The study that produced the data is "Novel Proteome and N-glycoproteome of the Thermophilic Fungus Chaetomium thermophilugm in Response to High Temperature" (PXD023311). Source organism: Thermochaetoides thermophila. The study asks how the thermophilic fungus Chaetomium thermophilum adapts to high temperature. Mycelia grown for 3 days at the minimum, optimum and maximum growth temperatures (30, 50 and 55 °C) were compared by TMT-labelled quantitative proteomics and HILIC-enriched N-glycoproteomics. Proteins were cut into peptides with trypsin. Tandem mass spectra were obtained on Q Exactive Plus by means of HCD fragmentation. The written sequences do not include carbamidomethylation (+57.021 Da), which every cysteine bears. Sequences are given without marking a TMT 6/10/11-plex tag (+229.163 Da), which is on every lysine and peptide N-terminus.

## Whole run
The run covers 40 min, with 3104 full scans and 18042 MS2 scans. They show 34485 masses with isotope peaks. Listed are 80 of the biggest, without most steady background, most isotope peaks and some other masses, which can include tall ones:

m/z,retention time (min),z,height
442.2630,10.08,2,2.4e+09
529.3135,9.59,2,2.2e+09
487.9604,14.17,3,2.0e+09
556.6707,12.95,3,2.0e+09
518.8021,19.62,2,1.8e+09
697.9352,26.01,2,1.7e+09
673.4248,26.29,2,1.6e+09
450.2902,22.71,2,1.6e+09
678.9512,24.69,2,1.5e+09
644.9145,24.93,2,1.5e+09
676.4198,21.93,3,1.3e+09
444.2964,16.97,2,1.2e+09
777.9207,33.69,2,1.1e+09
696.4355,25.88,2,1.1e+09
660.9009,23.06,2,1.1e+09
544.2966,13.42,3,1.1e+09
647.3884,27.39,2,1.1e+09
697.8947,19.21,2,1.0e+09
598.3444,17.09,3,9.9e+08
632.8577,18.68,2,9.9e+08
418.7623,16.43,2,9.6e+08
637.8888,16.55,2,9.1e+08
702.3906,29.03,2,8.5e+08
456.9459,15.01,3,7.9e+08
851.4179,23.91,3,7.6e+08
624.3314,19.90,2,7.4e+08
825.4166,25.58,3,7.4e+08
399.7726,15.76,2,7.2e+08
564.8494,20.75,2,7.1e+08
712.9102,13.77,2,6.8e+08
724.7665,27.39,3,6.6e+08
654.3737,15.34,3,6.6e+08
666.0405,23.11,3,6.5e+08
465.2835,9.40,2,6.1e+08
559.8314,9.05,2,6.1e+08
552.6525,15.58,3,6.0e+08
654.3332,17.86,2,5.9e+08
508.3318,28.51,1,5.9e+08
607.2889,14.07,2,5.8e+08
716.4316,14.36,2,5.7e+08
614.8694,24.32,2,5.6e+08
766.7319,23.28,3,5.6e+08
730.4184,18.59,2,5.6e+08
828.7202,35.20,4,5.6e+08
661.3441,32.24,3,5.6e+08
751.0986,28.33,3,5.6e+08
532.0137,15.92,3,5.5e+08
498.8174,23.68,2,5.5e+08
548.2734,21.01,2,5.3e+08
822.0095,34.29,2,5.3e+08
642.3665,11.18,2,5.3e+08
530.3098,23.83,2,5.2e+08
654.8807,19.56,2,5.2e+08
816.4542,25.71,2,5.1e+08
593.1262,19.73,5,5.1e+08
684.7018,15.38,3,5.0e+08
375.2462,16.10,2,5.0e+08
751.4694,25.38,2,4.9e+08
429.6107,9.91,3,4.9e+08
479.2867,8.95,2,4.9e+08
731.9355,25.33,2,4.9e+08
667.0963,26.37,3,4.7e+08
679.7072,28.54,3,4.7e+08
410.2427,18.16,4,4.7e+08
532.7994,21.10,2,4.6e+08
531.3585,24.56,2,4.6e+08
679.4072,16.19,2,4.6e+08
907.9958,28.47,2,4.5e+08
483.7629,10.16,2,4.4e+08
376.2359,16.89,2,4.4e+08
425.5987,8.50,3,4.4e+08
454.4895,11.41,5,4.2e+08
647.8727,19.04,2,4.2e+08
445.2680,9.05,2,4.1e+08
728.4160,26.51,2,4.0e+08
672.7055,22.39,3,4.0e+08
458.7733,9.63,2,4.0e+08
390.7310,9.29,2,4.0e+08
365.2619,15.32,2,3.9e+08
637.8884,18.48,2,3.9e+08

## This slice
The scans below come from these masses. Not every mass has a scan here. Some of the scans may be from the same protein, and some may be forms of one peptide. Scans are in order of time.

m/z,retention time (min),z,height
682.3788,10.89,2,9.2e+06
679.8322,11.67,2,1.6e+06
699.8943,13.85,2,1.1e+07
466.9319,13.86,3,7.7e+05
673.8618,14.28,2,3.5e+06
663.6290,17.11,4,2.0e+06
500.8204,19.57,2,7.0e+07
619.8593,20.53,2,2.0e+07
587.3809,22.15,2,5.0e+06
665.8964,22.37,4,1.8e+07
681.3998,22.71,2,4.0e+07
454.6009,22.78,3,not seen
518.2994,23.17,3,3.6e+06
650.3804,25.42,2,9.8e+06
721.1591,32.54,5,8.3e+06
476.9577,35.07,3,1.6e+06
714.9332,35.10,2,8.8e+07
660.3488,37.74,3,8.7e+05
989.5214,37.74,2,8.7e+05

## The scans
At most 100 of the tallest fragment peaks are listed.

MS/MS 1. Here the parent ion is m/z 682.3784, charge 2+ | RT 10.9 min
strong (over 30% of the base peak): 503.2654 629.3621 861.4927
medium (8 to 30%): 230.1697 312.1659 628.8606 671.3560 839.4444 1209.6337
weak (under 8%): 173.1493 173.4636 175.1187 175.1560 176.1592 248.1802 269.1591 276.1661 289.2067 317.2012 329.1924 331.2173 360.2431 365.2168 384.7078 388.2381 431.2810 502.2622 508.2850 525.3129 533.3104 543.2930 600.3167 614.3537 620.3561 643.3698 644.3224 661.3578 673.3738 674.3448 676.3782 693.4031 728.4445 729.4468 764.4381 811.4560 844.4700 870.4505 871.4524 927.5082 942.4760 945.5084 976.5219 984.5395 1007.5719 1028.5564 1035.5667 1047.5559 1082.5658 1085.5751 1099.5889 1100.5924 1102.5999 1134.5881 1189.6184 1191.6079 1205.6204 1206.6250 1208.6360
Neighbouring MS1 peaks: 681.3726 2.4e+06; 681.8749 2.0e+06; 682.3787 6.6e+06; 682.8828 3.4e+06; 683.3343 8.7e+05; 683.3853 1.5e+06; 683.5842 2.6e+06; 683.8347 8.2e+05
Matches: {"SADPAPAPVPGR": "99%"}
From: SANT SWI3, ADA2, N-coR and TFIIIB'' DNA-binding domain-containing protein (CTHT_0012090, G0S124, Chaetomium thermophilum)
Assigned peaks: 175.1187 (y1), 230.1697 (whole tag), 289.2067 (a1), 312.1659 (y3-NH3), 317.2012 (b1), 329.1924 (y3), 360.2431 (a2), 365.2168 (int. PAPV), 388.2381 (b2), 503.2654 (b3), 508.2850 (y5-NH3), 525.3129 (y5), 533.3104 (int. PAPAPV), 600.3167 (b4), 671.3560 (b5), 673.3738 (precursor-H2O++), 676.3782 (y7-NH3), 693.4031 (y7), 764.4381 (y8), 839.4444 (b7), 844.4700 (y9-NH3), 861.4927 (y9), 976.5219 (y10), 1007.5719 (a9), 1035.5667 (b9), 1047.5559 (y11)

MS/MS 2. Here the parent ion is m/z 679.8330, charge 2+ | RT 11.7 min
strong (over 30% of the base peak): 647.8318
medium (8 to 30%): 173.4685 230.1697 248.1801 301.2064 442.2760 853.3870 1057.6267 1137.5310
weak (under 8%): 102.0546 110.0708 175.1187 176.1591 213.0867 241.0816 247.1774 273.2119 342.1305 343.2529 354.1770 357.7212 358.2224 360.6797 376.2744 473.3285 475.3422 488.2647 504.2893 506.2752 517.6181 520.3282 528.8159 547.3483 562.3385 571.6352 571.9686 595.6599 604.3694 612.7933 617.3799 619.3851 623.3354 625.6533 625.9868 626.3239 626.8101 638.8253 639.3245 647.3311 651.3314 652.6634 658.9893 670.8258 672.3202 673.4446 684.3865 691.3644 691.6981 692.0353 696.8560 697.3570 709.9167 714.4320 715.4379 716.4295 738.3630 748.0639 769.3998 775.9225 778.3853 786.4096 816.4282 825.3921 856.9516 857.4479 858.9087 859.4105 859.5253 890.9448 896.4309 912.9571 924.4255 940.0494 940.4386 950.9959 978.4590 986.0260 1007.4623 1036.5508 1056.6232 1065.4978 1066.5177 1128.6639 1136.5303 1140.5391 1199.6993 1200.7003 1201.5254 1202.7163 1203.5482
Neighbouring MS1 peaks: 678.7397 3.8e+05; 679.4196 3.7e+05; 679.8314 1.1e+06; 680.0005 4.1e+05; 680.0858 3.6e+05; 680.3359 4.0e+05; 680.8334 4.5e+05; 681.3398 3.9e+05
Matches: {"SGNYSDAM[+15.9949]LR": "90%"}
From: EDC4-like protein pdc1 beta-propeller domain-containing protein (CTHT_0007720, G0RYS4, Chaetomium thermophilum)
Assigned peaks: 175.1187 (y1), 230.1697 (whole tag), 442.2760 (y4-CH4SO), 488.2647 (b3), 506.2752 (y4), 623.3354 (a4), 647.8318 (precursor-CH4SO++), 651.3314 (b4), 670.8258 (precursor-H2O++), 738.3630 (b5), 825.3921 (a6), 853.3870 (b6), 896.4309 (a7), 924.4255 (b7), 978.4590 (y9-CH4SO), 1007.4623 (b8-CH4SO)

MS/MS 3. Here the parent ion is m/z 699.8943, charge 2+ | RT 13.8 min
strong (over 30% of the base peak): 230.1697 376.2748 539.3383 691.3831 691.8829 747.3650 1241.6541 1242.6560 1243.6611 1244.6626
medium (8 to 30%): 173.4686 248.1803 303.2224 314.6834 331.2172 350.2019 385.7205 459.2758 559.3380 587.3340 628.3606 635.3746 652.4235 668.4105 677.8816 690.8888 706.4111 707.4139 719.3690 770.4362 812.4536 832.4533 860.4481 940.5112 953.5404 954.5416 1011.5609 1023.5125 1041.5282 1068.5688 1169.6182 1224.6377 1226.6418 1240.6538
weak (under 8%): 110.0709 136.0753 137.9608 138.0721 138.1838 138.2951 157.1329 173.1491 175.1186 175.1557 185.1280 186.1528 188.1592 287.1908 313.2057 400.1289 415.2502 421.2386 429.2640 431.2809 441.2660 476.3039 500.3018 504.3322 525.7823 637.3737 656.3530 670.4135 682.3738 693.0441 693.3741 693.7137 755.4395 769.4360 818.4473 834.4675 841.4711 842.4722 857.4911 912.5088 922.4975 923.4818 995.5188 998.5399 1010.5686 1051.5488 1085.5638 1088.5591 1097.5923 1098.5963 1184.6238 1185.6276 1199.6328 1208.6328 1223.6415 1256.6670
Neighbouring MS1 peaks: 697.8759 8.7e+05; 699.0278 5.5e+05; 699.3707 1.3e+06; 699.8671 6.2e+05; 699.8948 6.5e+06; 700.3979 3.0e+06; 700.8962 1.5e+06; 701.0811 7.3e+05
Matches: {"TQQCIYK": "99%"}
From: SANT SWI3, ADA2, N-coR and TFIIIB'' DNA-binding domain-containing protein (CTHT_0012090, G0S124, Chaetomium thermophilum)
Assigned peaks: 136.0753 (imm Y), 230.1697 (whole tag), 303.2224 (a1), 331.2172 (b1), 376.2748 (y1), 431.2809 (a2), 441.2660 (b2-H2O), 459.2758 (b2), 539.3383 (y2), 559.3380 (a3), 587.3340 (b3), 652.4235 (y3), 690.8888 (precursor-H2O++), 691.3831 (precursor-NH3++), 691.8829 (precursor-NH3++ 13C), 719.3690 (a4), 747.3650 (b4), 812.4536 (y4), 832.4533 (a5), 860.4481 (b5), 923.4818 (y5-NH3), 940.5112 (y5), 995.5188 (a6), 1023.5125 (b6), 1051.5488 (y6-NH3), 1068.5688 (y6)

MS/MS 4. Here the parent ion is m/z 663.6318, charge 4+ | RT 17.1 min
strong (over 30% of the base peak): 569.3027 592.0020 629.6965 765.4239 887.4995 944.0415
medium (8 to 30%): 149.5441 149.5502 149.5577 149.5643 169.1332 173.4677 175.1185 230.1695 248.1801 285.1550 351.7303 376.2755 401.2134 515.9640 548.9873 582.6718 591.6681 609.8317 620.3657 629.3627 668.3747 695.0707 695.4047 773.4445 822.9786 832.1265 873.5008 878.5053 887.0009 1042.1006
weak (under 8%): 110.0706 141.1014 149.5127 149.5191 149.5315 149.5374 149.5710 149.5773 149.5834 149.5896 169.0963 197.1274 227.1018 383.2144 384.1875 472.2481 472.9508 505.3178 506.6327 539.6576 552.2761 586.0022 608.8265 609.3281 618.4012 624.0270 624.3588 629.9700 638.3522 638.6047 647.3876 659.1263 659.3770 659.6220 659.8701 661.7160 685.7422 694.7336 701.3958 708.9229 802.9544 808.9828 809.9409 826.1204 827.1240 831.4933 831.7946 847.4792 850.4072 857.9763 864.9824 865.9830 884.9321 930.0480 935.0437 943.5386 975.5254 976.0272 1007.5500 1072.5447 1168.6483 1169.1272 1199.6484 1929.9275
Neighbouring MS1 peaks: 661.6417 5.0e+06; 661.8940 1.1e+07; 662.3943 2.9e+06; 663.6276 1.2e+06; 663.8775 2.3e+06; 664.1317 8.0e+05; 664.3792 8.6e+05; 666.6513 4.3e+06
Matches: {"KDNNKEEVELPVPAPER": "90%"}
From: EDC4-like protein pdc1 beta-propeller domain-containing protein (CTHT_0007720, G0RYS4, Chaetomium thermophilum)
Assigned peaks: 141.1014 (int. PA-CO), 169.0963 (int. PA), 169.1332 (int. PV-CO), 175.1185 (y1), 197.1274 (int. PV), 227.1018 (int. PE), 230.1695 (whole tag), 285.1550 (y5++), 351.7303 (b2++), 383.2144 (y7++), 384.1875 (y3-NH3), 401.2134 (y3), 472.2481 (y4), 472.9508 (b6+++), 515.9640 (b7+++), 548.9873 (b8+++), 552.2761 (y5-NH3), 569.3027 (y5), 592.0020 (b9+++), 609.3281 (y11-H2O++), 629.6965 (b10+++), 659.1263 (precursor-H2O++++), 659.3770 (precursor-NH3++++), 659.6220 (precursor-NH3++++ 13C), 659.8701 (precursor-NH3++++ 13C2), 668.3747 (y6), 695.0707 (b12+++), 695.4047 (b12+++ 13C), 708.9229 (b6++), 765.4239 (y7), 773.4445 (b7++), 822.9786 (b8++), 878.5053 (y8), 887.4995 (b9++), 935.0437 (b10-H2O++), 944.0415 (b10++), 975.5254 (y15++), 976.0272 (y15++ 13C), 1007.5500 (y9), 1042.1006 (b12++)

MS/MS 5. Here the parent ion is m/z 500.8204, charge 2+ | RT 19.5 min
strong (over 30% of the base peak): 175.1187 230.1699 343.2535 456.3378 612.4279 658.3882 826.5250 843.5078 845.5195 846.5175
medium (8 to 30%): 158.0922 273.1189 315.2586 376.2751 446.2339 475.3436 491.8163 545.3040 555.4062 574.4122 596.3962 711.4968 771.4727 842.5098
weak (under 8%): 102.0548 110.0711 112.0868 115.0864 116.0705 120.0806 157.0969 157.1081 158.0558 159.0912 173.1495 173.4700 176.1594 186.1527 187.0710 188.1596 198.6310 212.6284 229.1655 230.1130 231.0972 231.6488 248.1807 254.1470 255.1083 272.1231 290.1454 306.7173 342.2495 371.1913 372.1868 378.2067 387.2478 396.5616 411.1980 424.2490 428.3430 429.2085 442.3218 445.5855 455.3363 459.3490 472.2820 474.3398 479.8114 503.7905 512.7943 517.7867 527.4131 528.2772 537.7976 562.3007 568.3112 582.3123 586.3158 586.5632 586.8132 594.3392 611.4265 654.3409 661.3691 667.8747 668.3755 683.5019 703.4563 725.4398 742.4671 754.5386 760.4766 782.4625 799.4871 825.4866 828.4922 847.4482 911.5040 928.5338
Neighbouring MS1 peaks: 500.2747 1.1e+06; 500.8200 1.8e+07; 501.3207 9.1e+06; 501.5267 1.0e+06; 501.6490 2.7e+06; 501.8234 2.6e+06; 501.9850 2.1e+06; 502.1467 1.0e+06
Matches: {"LIVGVDR": "99%"}
From: Trehalose-6-phosphate synthase (CTHT_0019220, G0S308, Chaetomium thermophilum)
Assigned peaks: 112.0868 (imm R-NH3), 157.0969 (int. VG), 157.1081 (y1-H2O), 158.0922 (y1-NH3), 175.1187 (y1), 230.1699 (whole tag), 272.1231 (int. GVD), 273.1189 (y2-NH3), 290.1454 (y2), 315.2586 (a1), 343.2535 (b1), 371.1913 (int. VGVD), 372.1868 (y3-NH3), 428.3430 (a2), 429.2085 (y4-NH3), 446.2339 (y4), 456.3378 (b2), 491.8163 (precursor-H2O++), 527.4131 (a3), 528.2772 (y5-NH3), 545.3040 (y5), 555.4062 (b3), 612.4279 (b4), 658.3882 (y6), 683.5019 (a5), 711.4968 (b5), 826.5250 (b6)

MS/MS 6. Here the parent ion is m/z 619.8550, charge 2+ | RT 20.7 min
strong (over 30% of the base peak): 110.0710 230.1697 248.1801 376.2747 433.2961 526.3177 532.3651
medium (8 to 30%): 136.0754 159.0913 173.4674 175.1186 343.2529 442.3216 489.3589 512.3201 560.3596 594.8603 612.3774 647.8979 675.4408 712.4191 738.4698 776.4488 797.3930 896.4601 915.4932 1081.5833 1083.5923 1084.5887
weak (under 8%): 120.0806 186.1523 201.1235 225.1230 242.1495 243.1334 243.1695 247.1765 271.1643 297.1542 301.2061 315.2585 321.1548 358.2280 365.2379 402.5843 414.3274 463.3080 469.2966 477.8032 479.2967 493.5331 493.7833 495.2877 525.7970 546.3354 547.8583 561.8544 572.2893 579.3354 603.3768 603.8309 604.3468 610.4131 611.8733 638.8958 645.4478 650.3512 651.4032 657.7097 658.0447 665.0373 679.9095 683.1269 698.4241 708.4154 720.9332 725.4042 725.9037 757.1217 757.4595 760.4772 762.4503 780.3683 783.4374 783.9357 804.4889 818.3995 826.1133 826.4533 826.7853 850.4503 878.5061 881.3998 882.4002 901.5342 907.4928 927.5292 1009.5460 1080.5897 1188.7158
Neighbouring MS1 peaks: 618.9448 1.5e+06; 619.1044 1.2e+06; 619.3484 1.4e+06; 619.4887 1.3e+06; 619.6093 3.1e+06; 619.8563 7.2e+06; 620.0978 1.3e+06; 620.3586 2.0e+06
Matches: {"LVPAQYYR": "90%"}
From: Palmitoyl-protein thioesterase 1 (CTHT_0037260, G0S7W8, Chaetomium thermophilum)
Assigned peaks: 136.0754 (imm Y), 175.1186 (y1), 230.1697 (whole tag), 315.2585 (a1), 321.1548 (y2-NH3), 343.2529 (b1), 414.3274 (a2), 442.3216 (b2), 610.4131 (b4), 738.4698 (b5), 780.3683 (y6-NH3), 797.3930 (y6), 896.4601 (y7), 901.5342 (b6)

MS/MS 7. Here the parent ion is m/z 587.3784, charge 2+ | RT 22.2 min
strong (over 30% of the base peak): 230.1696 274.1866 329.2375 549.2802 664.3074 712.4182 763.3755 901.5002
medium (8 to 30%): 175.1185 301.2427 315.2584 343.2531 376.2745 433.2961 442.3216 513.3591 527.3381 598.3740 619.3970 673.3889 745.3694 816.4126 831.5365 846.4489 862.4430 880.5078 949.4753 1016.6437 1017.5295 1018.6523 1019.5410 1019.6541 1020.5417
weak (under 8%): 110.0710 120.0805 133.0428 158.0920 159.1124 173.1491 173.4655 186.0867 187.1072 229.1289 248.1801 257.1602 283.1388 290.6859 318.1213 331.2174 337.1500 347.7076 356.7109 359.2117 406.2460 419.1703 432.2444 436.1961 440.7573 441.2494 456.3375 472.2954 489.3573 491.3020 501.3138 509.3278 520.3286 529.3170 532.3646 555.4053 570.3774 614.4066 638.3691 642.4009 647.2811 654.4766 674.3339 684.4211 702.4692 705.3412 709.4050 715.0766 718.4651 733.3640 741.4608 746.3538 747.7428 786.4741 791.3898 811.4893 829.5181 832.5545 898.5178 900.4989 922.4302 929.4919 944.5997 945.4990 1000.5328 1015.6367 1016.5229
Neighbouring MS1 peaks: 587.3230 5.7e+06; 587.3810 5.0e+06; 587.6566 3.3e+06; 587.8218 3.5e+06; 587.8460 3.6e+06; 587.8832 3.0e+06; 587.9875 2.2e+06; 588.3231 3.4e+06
Matches: {"LEGIVGK": "35%", "LEGLVGK": "35%"}
From: UDP-N-acetylglucosamine transferase subunit ALG14 (ALG14, G0RZ19, Chaetomium thermophilum), if the peptide is right
Assigned peaks, taking the likeliest candidate: 230.1696 (whole tag), 315.2584 (a1), 343.2531 (b1), 376.2745 (y1), 433.2961 (y2), 472.2954 (b2), 529.3170 (b3), 532.3646 (y3), 614.4066 (a4), 642.4009 (b4), 702.4692 (y5)
Looks chimeric with: ILVVSGK, charge 2, m/z 587.40; its peaks: 456.3375 (b2), 520.3286 (y3), 555.4053 (b3), 619.3970 (y4), 654.4766 (b4), 718.4651 (y5)

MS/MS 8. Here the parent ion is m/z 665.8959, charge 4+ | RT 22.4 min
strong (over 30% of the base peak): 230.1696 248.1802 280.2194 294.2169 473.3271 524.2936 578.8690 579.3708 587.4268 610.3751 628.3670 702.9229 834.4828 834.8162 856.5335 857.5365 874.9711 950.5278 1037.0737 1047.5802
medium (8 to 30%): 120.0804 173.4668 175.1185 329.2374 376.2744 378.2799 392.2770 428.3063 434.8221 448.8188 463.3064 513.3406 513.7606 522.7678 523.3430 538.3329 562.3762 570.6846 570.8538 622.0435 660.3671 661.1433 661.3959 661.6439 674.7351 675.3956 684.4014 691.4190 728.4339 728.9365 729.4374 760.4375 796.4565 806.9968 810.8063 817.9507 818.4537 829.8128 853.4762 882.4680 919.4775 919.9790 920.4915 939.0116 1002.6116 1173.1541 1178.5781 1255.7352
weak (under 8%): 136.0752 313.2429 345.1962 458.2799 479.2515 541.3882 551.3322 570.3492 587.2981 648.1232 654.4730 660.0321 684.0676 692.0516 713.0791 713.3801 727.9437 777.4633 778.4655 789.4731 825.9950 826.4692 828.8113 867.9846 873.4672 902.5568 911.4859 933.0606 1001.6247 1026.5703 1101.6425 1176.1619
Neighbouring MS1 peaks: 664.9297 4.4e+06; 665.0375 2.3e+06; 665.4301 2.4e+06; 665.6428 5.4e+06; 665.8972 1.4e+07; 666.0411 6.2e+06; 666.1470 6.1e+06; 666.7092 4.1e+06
Matches: {"KPVIEDDKPPGWSFK isolated at M+1": "99%"}
From: DNL-type domain-containing protein (CTHT_0072890, G0SHP5, Chaetomium thermophilum)
Assigned peaks: 120.0804 (imm F), 230.1696 (whole tag), 294.2169 (b1++), 376.2744 (y1), 392.2770 (b3++), 448.8188 (b4++), 513.3406 (b5++), 523.3430 (y2), 524.2936 (y7++), 538.3329 (b8+++), 570.6846 (b9+++), 570.8538 (b6++), 587.4268 (b1), 610.3751 (y3), 622.0435 (b11+++), 628.3670 (b7++), 661.1433 (precursor-H2O++++), 661.3959 (precursor-H2O++++ 13C), 661.6439 (precursor-H2O++++ 13C2), 684.0676 (b12+++), 684.4014 (b12+++ 13C), 702.9229 (y8++), 713.0791 (b13+++), 760.4375 (y9++), 796.4565 (y4), 806.9968 (b8++), 817.9507 (y10++), 818.4537 (y10++ 13C), 853.4762 (y5), 873.4672 (y11-H2O++), 882.4680 (y11++), 939.0116 (y12++), 950.5278 (y6), 1037.0737 (y14++), 1047.5802 (y7), 1255.7352 (b7)

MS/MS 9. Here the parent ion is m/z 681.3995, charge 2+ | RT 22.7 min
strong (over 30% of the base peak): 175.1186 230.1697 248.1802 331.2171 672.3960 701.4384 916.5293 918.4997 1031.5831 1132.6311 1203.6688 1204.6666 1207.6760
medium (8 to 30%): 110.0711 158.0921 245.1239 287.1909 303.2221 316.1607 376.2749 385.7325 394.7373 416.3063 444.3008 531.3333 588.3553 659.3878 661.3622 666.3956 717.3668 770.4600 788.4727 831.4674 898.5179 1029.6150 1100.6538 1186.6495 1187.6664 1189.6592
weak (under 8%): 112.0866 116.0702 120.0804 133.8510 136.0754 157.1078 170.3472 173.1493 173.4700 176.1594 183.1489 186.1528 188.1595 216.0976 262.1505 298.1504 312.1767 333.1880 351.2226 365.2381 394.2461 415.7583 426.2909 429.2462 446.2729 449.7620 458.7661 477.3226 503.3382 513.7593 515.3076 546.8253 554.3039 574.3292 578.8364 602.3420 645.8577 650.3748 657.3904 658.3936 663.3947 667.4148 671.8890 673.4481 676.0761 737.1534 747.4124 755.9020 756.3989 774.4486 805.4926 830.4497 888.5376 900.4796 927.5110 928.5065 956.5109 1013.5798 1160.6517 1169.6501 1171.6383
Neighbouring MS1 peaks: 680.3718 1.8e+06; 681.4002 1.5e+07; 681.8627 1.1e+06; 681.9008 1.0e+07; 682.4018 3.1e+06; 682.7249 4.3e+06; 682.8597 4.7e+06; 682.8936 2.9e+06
Matches: {"TLSGLSQLASR": "99%"}
From: EDC4-like protein pdc1 beta-propeller domain-containing protein (CTHT_0007720, G0RYS4, Chaetomium thermophilum)
Assigned peaks: 112.0866 (imm R-NH3), 157.1078 (y1-H2O), 158.0921 (y1-NH3), 175.1186 (y1), 216.0976 (int. SQ), 230.1697 (whole tag), 245.1239 (y2-NH3), 262.1505 (y2), 303.2221 (a1), 316.1607 (y3-NH3), 331.2171 (b1), 333.1880 (y3), 416.3063 (a2), 426.2909 (b2-H2O), 429.2462 (y4-NH3), 444.3008 (b2), 446.2729 (y4), 503.3382 (a3), 531.3333 (b3), 574.3292 (y5), 588.3553 (b4), 661.3622 (y6), 672.3960 (precursor-H2O++), 673.4481 (a5), 701.4384 (b5), 770.4600 (b6-H2O), 774.4486 (y7), 788.4727 (b6), 831.4674 (y8), 888.5376 (a7), 898.5179 (b7-H2O), 916.5293 (b7), 918.4997 (y9), 1013.5798 (y10-H2O), 1029.6150 (b8), 1031.5831 (y10), 1100.6538 (b9)

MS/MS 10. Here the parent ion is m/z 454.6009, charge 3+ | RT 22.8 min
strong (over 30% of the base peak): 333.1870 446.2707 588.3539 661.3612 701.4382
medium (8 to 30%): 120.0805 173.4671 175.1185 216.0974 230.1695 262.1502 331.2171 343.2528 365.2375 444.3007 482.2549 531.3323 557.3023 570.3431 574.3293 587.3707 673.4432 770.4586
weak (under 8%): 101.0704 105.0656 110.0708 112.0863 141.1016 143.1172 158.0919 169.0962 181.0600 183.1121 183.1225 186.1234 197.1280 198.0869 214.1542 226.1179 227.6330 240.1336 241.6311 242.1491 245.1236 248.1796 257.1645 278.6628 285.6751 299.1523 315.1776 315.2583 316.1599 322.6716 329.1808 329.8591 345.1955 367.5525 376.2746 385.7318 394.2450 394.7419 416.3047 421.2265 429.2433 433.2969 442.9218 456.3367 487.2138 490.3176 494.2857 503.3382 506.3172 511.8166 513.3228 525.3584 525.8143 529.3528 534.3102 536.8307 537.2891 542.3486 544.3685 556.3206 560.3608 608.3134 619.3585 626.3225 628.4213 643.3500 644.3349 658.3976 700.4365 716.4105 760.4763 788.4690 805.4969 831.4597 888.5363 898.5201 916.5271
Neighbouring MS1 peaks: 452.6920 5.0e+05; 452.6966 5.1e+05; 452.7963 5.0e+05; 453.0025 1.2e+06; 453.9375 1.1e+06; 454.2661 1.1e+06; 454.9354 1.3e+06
Same neutral mass as scan 9, in a different charge state and at about the same time. Shared peaks include that scan's b7, y1, y2, y3, y4, y5, y6 and y8.
Matches: {"TLSGLSQLASR": "99%"}
From: EDC4-like protein pdc1 beta-propeller domain-containing protein (CTHT_0007720, G0RYS4, Chaetomium thermophilum)
Assigned peaks: 101.0704 (imm Q), 112.0863 (imm R-NH3), 158.0919 (y1-NH3), 175.1185 (y1), 198.0869 (int. SQ-H2O), 214.1542 (int. QL-CO), 216.0974 (int. SQ), 230.1695 (whole tag), 242.1491 (int. QL), 245.1236 (y2-NH3), 262.1502 (y2), 278.6628 (y5-H2O++), 315.1776 (y3-H2O), 316.1599 (y3-NH3), 322.6716 (y6-NH3++), 329.1808 (int. LSQ), 331.2171 (b1), 333.1870 (y3), 416.3047 (a2), 429.2433 (y4-NH3), 444.3007 (b2), 446.2707 (y4), 503.3382 (a3), 513.3228 (b3-H2O), 531.3323 (b3), 556.3206 (y5-H2O), 557.3023 (y5-NH3), 560.3608 (a4), 570.3431 (b4-H2O), 574.3293 (y5), 588.3539 (b4), 643.3500 (y6-H2O), 644.3349 (y6-NH3), 661.3612 (y6), 673.4432 (a5), 701.4382 (b5), 760.4763 (a6), 770.4586 (b6-H2O), 788.4690 (b6), 831.4597 (y8), 888.5363 (a7), 898.5201 (b7-H2O), 916.5271 (b7)

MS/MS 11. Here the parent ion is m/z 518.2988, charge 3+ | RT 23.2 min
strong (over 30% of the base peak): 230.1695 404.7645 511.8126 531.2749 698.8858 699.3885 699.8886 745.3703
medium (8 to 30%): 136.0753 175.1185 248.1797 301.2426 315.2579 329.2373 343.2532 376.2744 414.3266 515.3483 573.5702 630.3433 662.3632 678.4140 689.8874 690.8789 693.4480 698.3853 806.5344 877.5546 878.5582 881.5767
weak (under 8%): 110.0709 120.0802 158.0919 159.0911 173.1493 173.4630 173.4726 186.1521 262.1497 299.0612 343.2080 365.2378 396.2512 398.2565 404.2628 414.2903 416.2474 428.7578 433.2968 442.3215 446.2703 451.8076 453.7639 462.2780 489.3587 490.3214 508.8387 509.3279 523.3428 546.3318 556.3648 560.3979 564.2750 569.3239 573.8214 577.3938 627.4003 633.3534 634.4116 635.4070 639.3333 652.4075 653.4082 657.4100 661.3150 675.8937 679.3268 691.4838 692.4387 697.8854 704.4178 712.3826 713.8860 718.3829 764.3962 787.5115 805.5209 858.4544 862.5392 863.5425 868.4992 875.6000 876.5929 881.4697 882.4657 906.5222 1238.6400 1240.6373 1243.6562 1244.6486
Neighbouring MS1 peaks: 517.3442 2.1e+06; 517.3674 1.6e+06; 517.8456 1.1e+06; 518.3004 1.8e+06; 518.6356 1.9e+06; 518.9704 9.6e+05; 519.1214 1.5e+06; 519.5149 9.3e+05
Matches: {"WDVDLYKR": "99%"}
From: 1,3-beta-glucanosyltransferase (CTHT_0068680, G0SH48, Chaetomium thermophilum)
Assigned peaks: 136.0753 (imm Y), 158.0919 (y1-NH3), 159.0911 (imm W), 175.1185 (y1), 230.1695 (whole tag), 396.2512 (y4-NH3++), 404.7645 (y4++), 416.2474 (b1), 453.7639 (y5-NH3++), 462.2780 (y5++), 511.8126 (y6++), 515.3483 (y2-NH3), 531.2749 (b2), 569.3239 (y7++), 630.3433 (b3), 634.4116 (int. LYK), 678.4140 (y3-NH3), 689.8874 (b7++), 745.3703 (b4), 858.4544 (b5), 906.5222 (y5-NH3)

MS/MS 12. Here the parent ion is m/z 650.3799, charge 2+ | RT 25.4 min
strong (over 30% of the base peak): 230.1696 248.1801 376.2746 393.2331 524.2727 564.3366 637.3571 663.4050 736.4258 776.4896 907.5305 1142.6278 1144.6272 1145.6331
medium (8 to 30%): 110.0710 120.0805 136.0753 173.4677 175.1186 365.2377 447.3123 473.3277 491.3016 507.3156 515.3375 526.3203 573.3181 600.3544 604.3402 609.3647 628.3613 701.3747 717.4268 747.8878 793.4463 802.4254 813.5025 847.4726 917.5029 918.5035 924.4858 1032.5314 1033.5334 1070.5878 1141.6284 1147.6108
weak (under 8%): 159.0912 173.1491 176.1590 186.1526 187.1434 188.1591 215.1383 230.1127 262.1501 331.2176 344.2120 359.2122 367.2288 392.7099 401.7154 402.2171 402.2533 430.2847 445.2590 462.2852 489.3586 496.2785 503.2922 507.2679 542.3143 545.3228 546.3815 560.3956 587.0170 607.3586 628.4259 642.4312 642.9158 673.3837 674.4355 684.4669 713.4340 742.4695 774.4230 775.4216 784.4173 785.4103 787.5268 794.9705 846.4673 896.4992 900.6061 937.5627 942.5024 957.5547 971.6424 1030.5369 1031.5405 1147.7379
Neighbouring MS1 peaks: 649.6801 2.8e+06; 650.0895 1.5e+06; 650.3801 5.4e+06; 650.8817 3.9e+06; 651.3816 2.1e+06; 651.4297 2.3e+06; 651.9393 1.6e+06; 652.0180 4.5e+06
Matches: {"YMIVGMK": "99%"}
From: EDC4-like protein pdc1 beta-propeller domain-containing protein (CTHT_0007720, G0RYS4, Chaetomium thermophilum)
Assigned peaks: 136.0753 (imm Y), 230.1696 (whole tag), 365.2377 (a1), 376.2746 (y1), 393.2331 (b1), 496.2785 (a2), 507.3156 (y2), 524.2727 (b2), 564.3366 (y3), 609.3647 (a3), 637.3571 (b3), 663.4050 (y4), 736.4258 (b4), 776.4896 (y5), 793.4463 (b5), 907.5305 (y6), 924.4858 (b6)

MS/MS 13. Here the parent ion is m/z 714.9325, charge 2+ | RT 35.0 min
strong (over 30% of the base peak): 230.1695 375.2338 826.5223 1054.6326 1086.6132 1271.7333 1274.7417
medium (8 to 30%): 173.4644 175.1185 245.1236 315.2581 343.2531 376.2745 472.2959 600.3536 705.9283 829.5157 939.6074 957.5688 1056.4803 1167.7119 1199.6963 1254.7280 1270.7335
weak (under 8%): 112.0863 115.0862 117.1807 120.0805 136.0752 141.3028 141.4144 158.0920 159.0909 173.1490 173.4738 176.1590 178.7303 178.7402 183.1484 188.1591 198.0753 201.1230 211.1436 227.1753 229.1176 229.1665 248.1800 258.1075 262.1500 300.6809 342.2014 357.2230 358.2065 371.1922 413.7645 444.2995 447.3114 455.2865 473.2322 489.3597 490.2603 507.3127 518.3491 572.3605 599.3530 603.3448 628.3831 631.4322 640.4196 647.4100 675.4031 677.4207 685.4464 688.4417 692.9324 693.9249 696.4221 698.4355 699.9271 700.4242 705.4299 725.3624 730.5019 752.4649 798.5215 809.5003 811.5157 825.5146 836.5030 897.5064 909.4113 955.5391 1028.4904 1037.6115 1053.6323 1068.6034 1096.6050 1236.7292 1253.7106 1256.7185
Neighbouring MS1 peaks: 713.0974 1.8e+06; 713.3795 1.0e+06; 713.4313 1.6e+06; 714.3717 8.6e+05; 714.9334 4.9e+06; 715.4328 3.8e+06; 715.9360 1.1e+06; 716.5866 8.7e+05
Matches: {"IEQLLLDISR": "99%"}
From: EDC4-like protein pdc1 beta-propeller domain-containing protein (CTHT_0007720, G0RYS4, Chaetomium thermophilum)
Assigned peaks: 112.0863 (imm R-NH3), 158.0920 (y1-NH3), 175.1185 (y1), 201.1230 (int. IS), 227.1753 (int. LL), 229.1176 (int. LD), 230.1695 (whole tag), 245.1236 (y2-NH3), 258.1075 (int. EQ), 262.1500 (y2), 315.2581 (a1), 342.2014 (int. LLD), 343.2531 (b1), 357.2230 (y3-H2O), 358.2065 (y3-NH3), 371.1922 (int. EQL), 375.2338 (y3), 444.2995 (a2), 455.2865 (int. LLLD), 472.2959 (b2), 473.2322 (y4-NH3), 490.2603 (y4), 572.3605 (a3), 600.3536 (b3), 603.3448 (y5), 705.9283 (precursor-H2O++), 798.5215 (a5), 809.5003 (b5-NH3), 826.5223 (b5), 829.5157 (y7), 939.6074 (b6), 957.5688 (y8), 1037.6115 (b7-NH3), 1054.6326 (b7), 1068.6034 (y9-H2O), 1086.6132 (y9), 1167.7119 (b8), 1236.7292 (b9-H2O)

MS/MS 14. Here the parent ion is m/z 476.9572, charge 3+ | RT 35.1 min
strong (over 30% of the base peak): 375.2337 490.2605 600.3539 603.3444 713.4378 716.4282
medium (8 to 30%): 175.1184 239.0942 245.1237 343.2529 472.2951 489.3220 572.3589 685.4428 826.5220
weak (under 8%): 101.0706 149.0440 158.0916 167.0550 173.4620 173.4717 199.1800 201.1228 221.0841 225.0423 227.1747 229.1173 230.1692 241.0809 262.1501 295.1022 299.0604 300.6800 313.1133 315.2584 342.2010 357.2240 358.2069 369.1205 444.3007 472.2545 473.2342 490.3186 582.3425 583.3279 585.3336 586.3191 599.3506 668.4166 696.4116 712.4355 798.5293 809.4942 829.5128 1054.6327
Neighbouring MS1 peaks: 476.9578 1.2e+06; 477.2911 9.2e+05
Same neutral mass as scan 13, in a different charge state and at about the same time. The peaks in common include that scan's b5, b7, y1, y2, y3, y4, y5 and y7.
Matches: {"IEQLLLDISR": "99%"}
From: EDC4-like protein pdc1 beta-propeller domain-containing protein (CTHT_0007720, G0RYS4, Chaetomium thermophilum)
Assigned peaks: 101.0706 (imm Q), 158.0916 (y1-NH3), 175.1184 (y1), 199.1800 (int. LL-CO), 201.1228 (int. IS), 227.1747 (int. LL), 229.1173 (int. LD), 230.1692 (whole tag), 245.1237 (y2-NH3), 262.1501 (y2), 315.2584 (a1), 342.2010 (int. LLD), 343.2529 (b1), 357.2240 (y3-H2O), 358.2069 (y3-NH3), 375.2337 (y3), 444.3007 (a2), 472.2545 (y4-H2O), 472.2951 (b2), 473.2342 (y4-NH3), 490.2605 (y4), 572.3589 (a3), 582.3425 (b3-H2O), 583.3279 (b3-NH3), 585.3336 (y5-H2O), 586.3191 (y5-NH3), 600.3539 (b3), 603.3444 (y5), 685.4428 (a4), 696.4116 (b4-NH3), 713.4378 (b4), 716.4282 (y6), 798.5293 (a5), 809.4942 (b5-NH3), 826.5220 (b5), 829.5128 (y7), 1054.6327 (b7)

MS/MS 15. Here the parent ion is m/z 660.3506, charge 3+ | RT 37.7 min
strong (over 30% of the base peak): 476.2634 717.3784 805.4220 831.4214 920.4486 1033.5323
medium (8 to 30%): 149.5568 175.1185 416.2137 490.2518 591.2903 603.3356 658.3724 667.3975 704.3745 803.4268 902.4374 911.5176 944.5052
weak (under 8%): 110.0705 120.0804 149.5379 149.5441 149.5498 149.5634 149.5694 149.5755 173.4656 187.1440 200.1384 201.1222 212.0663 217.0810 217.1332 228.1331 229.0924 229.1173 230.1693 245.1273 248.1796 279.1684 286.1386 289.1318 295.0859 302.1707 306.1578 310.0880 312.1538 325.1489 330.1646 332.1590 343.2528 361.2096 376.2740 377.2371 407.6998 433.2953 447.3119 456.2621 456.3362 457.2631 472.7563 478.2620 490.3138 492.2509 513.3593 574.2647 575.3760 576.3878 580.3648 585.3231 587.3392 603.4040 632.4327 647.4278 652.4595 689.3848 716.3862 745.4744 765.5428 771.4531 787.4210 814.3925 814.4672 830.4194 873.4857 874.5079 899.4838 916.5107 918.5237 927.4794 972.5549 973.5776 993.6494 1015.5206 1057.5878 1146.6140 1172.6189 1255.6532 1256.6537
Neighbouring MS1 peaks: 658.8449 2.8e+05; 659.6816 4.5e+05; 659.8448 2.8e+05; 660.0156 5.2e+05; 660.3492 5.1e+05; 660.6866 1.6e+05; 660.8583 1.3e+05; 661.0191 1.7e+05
Matches: {"MELNNLLDTIDGLMR isolated at M+2": "99%"}
From: EDC4-like protein pdc1 beta-propeller domain-containing protein (CTHT_0007720, G0RYS4, Chaetomium thermophilum)
Assigned peaks: 175.1185 (y1), 200.1384 (int. LN-CO), 201.1222 (int. LD-CO), 217.0810 (int. DT), 228.1331 (int. LN), 229.0924 (int. NN), 229.1173 (int. LD), 230.1693 (whole tag), 286.1386 (int. IDG), 289.1318 (y2-NH3), 306.1578 (y2), 312.1538 (int. LDT-H2O), 330.1646 (int. LDT), 361.2096 (b1), 476.2634 (y4), 490.2518 (b2), 574.2647 (y5-NH3), 585.3231 (b3-H2O), 591.2903 (y5), 603.3356 (b3), 689.3848 (a4), 704.3745 (y6), 717.3784 (b4), 803.4268 (a5), 805.4220 (y7), 814.3925 (b5-NH3), 831.4214 (b5), 902.4374 (y8-H2O), 916.5107 (a6), 920.4486 (y8), 927.4794 (b6-NH3), 944.5052 (b6), 1015.5206 (y9-H2O), 1033.5323 (y9), 1057.5878 (b7), 1146.6140 (y10), 1172.6189 (b8), 1255.6532 (b9-H2O), 1256.6537 (b9-H2O 13C)

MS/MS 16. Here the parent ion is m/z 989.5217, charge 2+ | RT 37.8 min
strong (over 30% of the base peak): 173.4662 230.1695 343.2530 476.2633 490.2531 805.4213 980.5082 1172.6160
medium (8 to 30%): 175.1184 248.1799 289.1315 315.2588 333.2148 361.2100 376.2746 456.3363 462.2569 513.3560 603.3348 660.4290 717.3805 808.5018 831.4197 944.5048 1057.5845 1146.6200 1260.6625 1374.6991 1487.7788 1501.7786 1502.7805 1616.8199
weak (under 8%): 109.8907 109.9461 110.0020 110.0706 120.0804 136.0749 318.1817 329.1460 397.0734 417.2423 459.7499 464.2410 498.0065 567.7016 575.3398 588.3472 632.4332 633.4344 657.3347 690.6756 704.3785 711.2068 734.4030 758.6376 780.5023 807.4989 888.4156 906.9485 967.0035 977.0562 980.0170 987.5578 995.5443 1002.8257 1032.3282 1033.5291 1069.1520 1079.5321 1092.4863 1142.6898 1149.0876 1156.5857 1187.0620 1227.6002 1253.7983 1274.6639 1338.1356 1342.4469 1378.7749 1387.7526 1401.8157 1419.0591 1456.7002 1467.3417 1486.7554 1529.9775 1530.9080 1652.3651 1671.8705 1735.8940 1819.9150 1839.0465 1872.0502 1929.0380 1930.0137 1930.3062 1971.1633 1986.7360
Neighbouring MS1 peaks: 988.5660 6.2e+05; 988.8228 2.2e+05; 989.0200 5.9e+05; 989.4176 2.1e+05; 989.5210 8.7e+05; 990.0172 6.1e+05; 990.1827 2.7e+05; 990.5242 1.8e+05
Matches: {"MELNNLLDTIDGLMR isolated at M+1": "99%"}
From: EDC4-like protein pdc1 beta-propeller domain-containing protein (CTHT_0007720, G0RYS4, Chaetomium thermophilum)
Assigned peaks: 175.1184 (y1), 230.1695 (whole tag), 289.1315 (y2-NH3), 333.2148 (a1), 361.2100 (b1), 462.2569 (a2), 476.2633 (y4), 490.2531 (b2), 575.3398 (a3), 603.3348 (b3), 704.3785 (y6), 717.3805 (b4), 805.4213 (y7), 831.4197 (b5), 944.5048 (b6), 980.0170 (precursor-H2O++), 980.5082 (precursor-NH3++), 1033.5291 (y9), 1057.5845 (b7), 1146.6200 (y10), 1172.6160 (b8), 1260.6625 (y11), 1374.6991 (y12), 1487.7788 (y13), 1501.7786 (b11), 1502.7805 (b11 13C), 1616.8199 (y14), 1671.8705 (b13)

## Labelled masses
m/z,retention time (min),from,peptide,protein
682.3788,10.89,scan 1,SADPAPAPVPGR,"SANT SWI3, ADA2, N-coR and TFIIIB'' DNA-binding domain-containing protein (G0S124)"
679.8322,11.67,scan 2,SGNYSDAM[+15.9949]LR,EDC4-like protein pdc1 beta-propeller domain-containing protein (G0RYS4)
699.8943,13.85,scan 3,TQQCIYK,"SANT SWI3, ADA2, N-coR and TFIIIB'' DNA-binding domain-containing protein (G0S124)"
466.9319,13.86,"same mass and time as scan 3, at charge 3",TQQCIYK,"SANT SWI3, ADA2, N-coR and TFIIIB'' DNA-binding domain-containing protein (G0S124)"
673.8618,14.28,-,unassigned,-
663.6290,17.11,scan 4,KDNNKEEVELPVPAPER,EDC4-like protein pdc1 beta-propeller domain-containing protein (G0RYS4)
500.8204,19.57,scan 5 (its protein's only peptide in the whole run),LIVGVDR,Trehalose-6-phosphate synthase (G0S308) (rests on one peptide)
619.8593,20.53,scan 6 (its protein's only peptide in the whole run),LVPAQYYR,Palmitoyl-protein thioesterase 1 (G0S7W8) (rests on one peptide)
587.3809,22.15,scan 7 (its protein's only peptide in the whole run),LEGIVGK (only a guess),"ALG14, if the peptide is right (rests on one peptide)"
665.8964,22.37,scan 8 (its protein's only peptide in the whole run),KPVIEDDKPPGWSFK isolated at M+1,DNL-type domain-containing protein (G0SHP5) (rests on one peptide)
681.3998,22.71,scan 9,TLSGLSQLASR,EDC4-like protein pdc1 beta-propeller domain-containing protein (G0RYS4)
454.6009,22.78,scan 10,TLSGLSQLASR,EDC4-like protein pdc1 beta-propeller domain-containing protein (G0RYS4)
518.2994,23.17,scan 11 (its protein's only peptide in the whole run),WDVDLYKR,"1,3-beta-glucanosyltransferase (G0SH48) (rests on one peptide)"
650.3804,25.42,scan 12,YMIVGMK,EDC4-like protein pdc1 beta-propeller domain-containing protein (G0RYS4)
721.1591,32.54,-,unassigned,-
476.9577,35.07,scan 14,IEQLLLDISR,EDC4-like protein pdc1 beta-propeller domain-containing protein (G0RYS4)
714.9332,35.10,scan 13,IEQLLLDISR,EDC4-like protein pdc1 beta-propeller domain-containing protein (G0RYS4)
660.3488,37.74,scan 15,MELNNLLDTIDGLMR isolated at M+2,EDC4-like protein pdc1 beta-propeller domain-containing protein (G0RYS4)
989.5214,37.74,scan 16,MELNNLLDTIDGLMR isolated at M+1,EDC4-like protein pdc1 beta-propeller domain-containing protein (G0RYS4)

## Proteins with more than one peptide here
- Scans 1 and 3: 2 peptides of SANT SWI3, ADA2, N-coR and TFIIIB'' DNA-binding domain-containing protein (CTHT_0012090, G0S124, Chaetomium thermophilum). These scans cover residues 13-24 and 323-329 of its 831 residues.
- Scans 2, 4, 9, 10, 12, 13, 14, 15 and 16: 6 peptides of EDC4-like protein pdc1 beta-propeller domain-containing protein (CTHT_0007720, G0RYS4, Chaetomium thermophilum). These scans cover residues 822-828, 1068-1084, 1491-1515, 1605-1614 and 1624-1634 of its 1659 residues.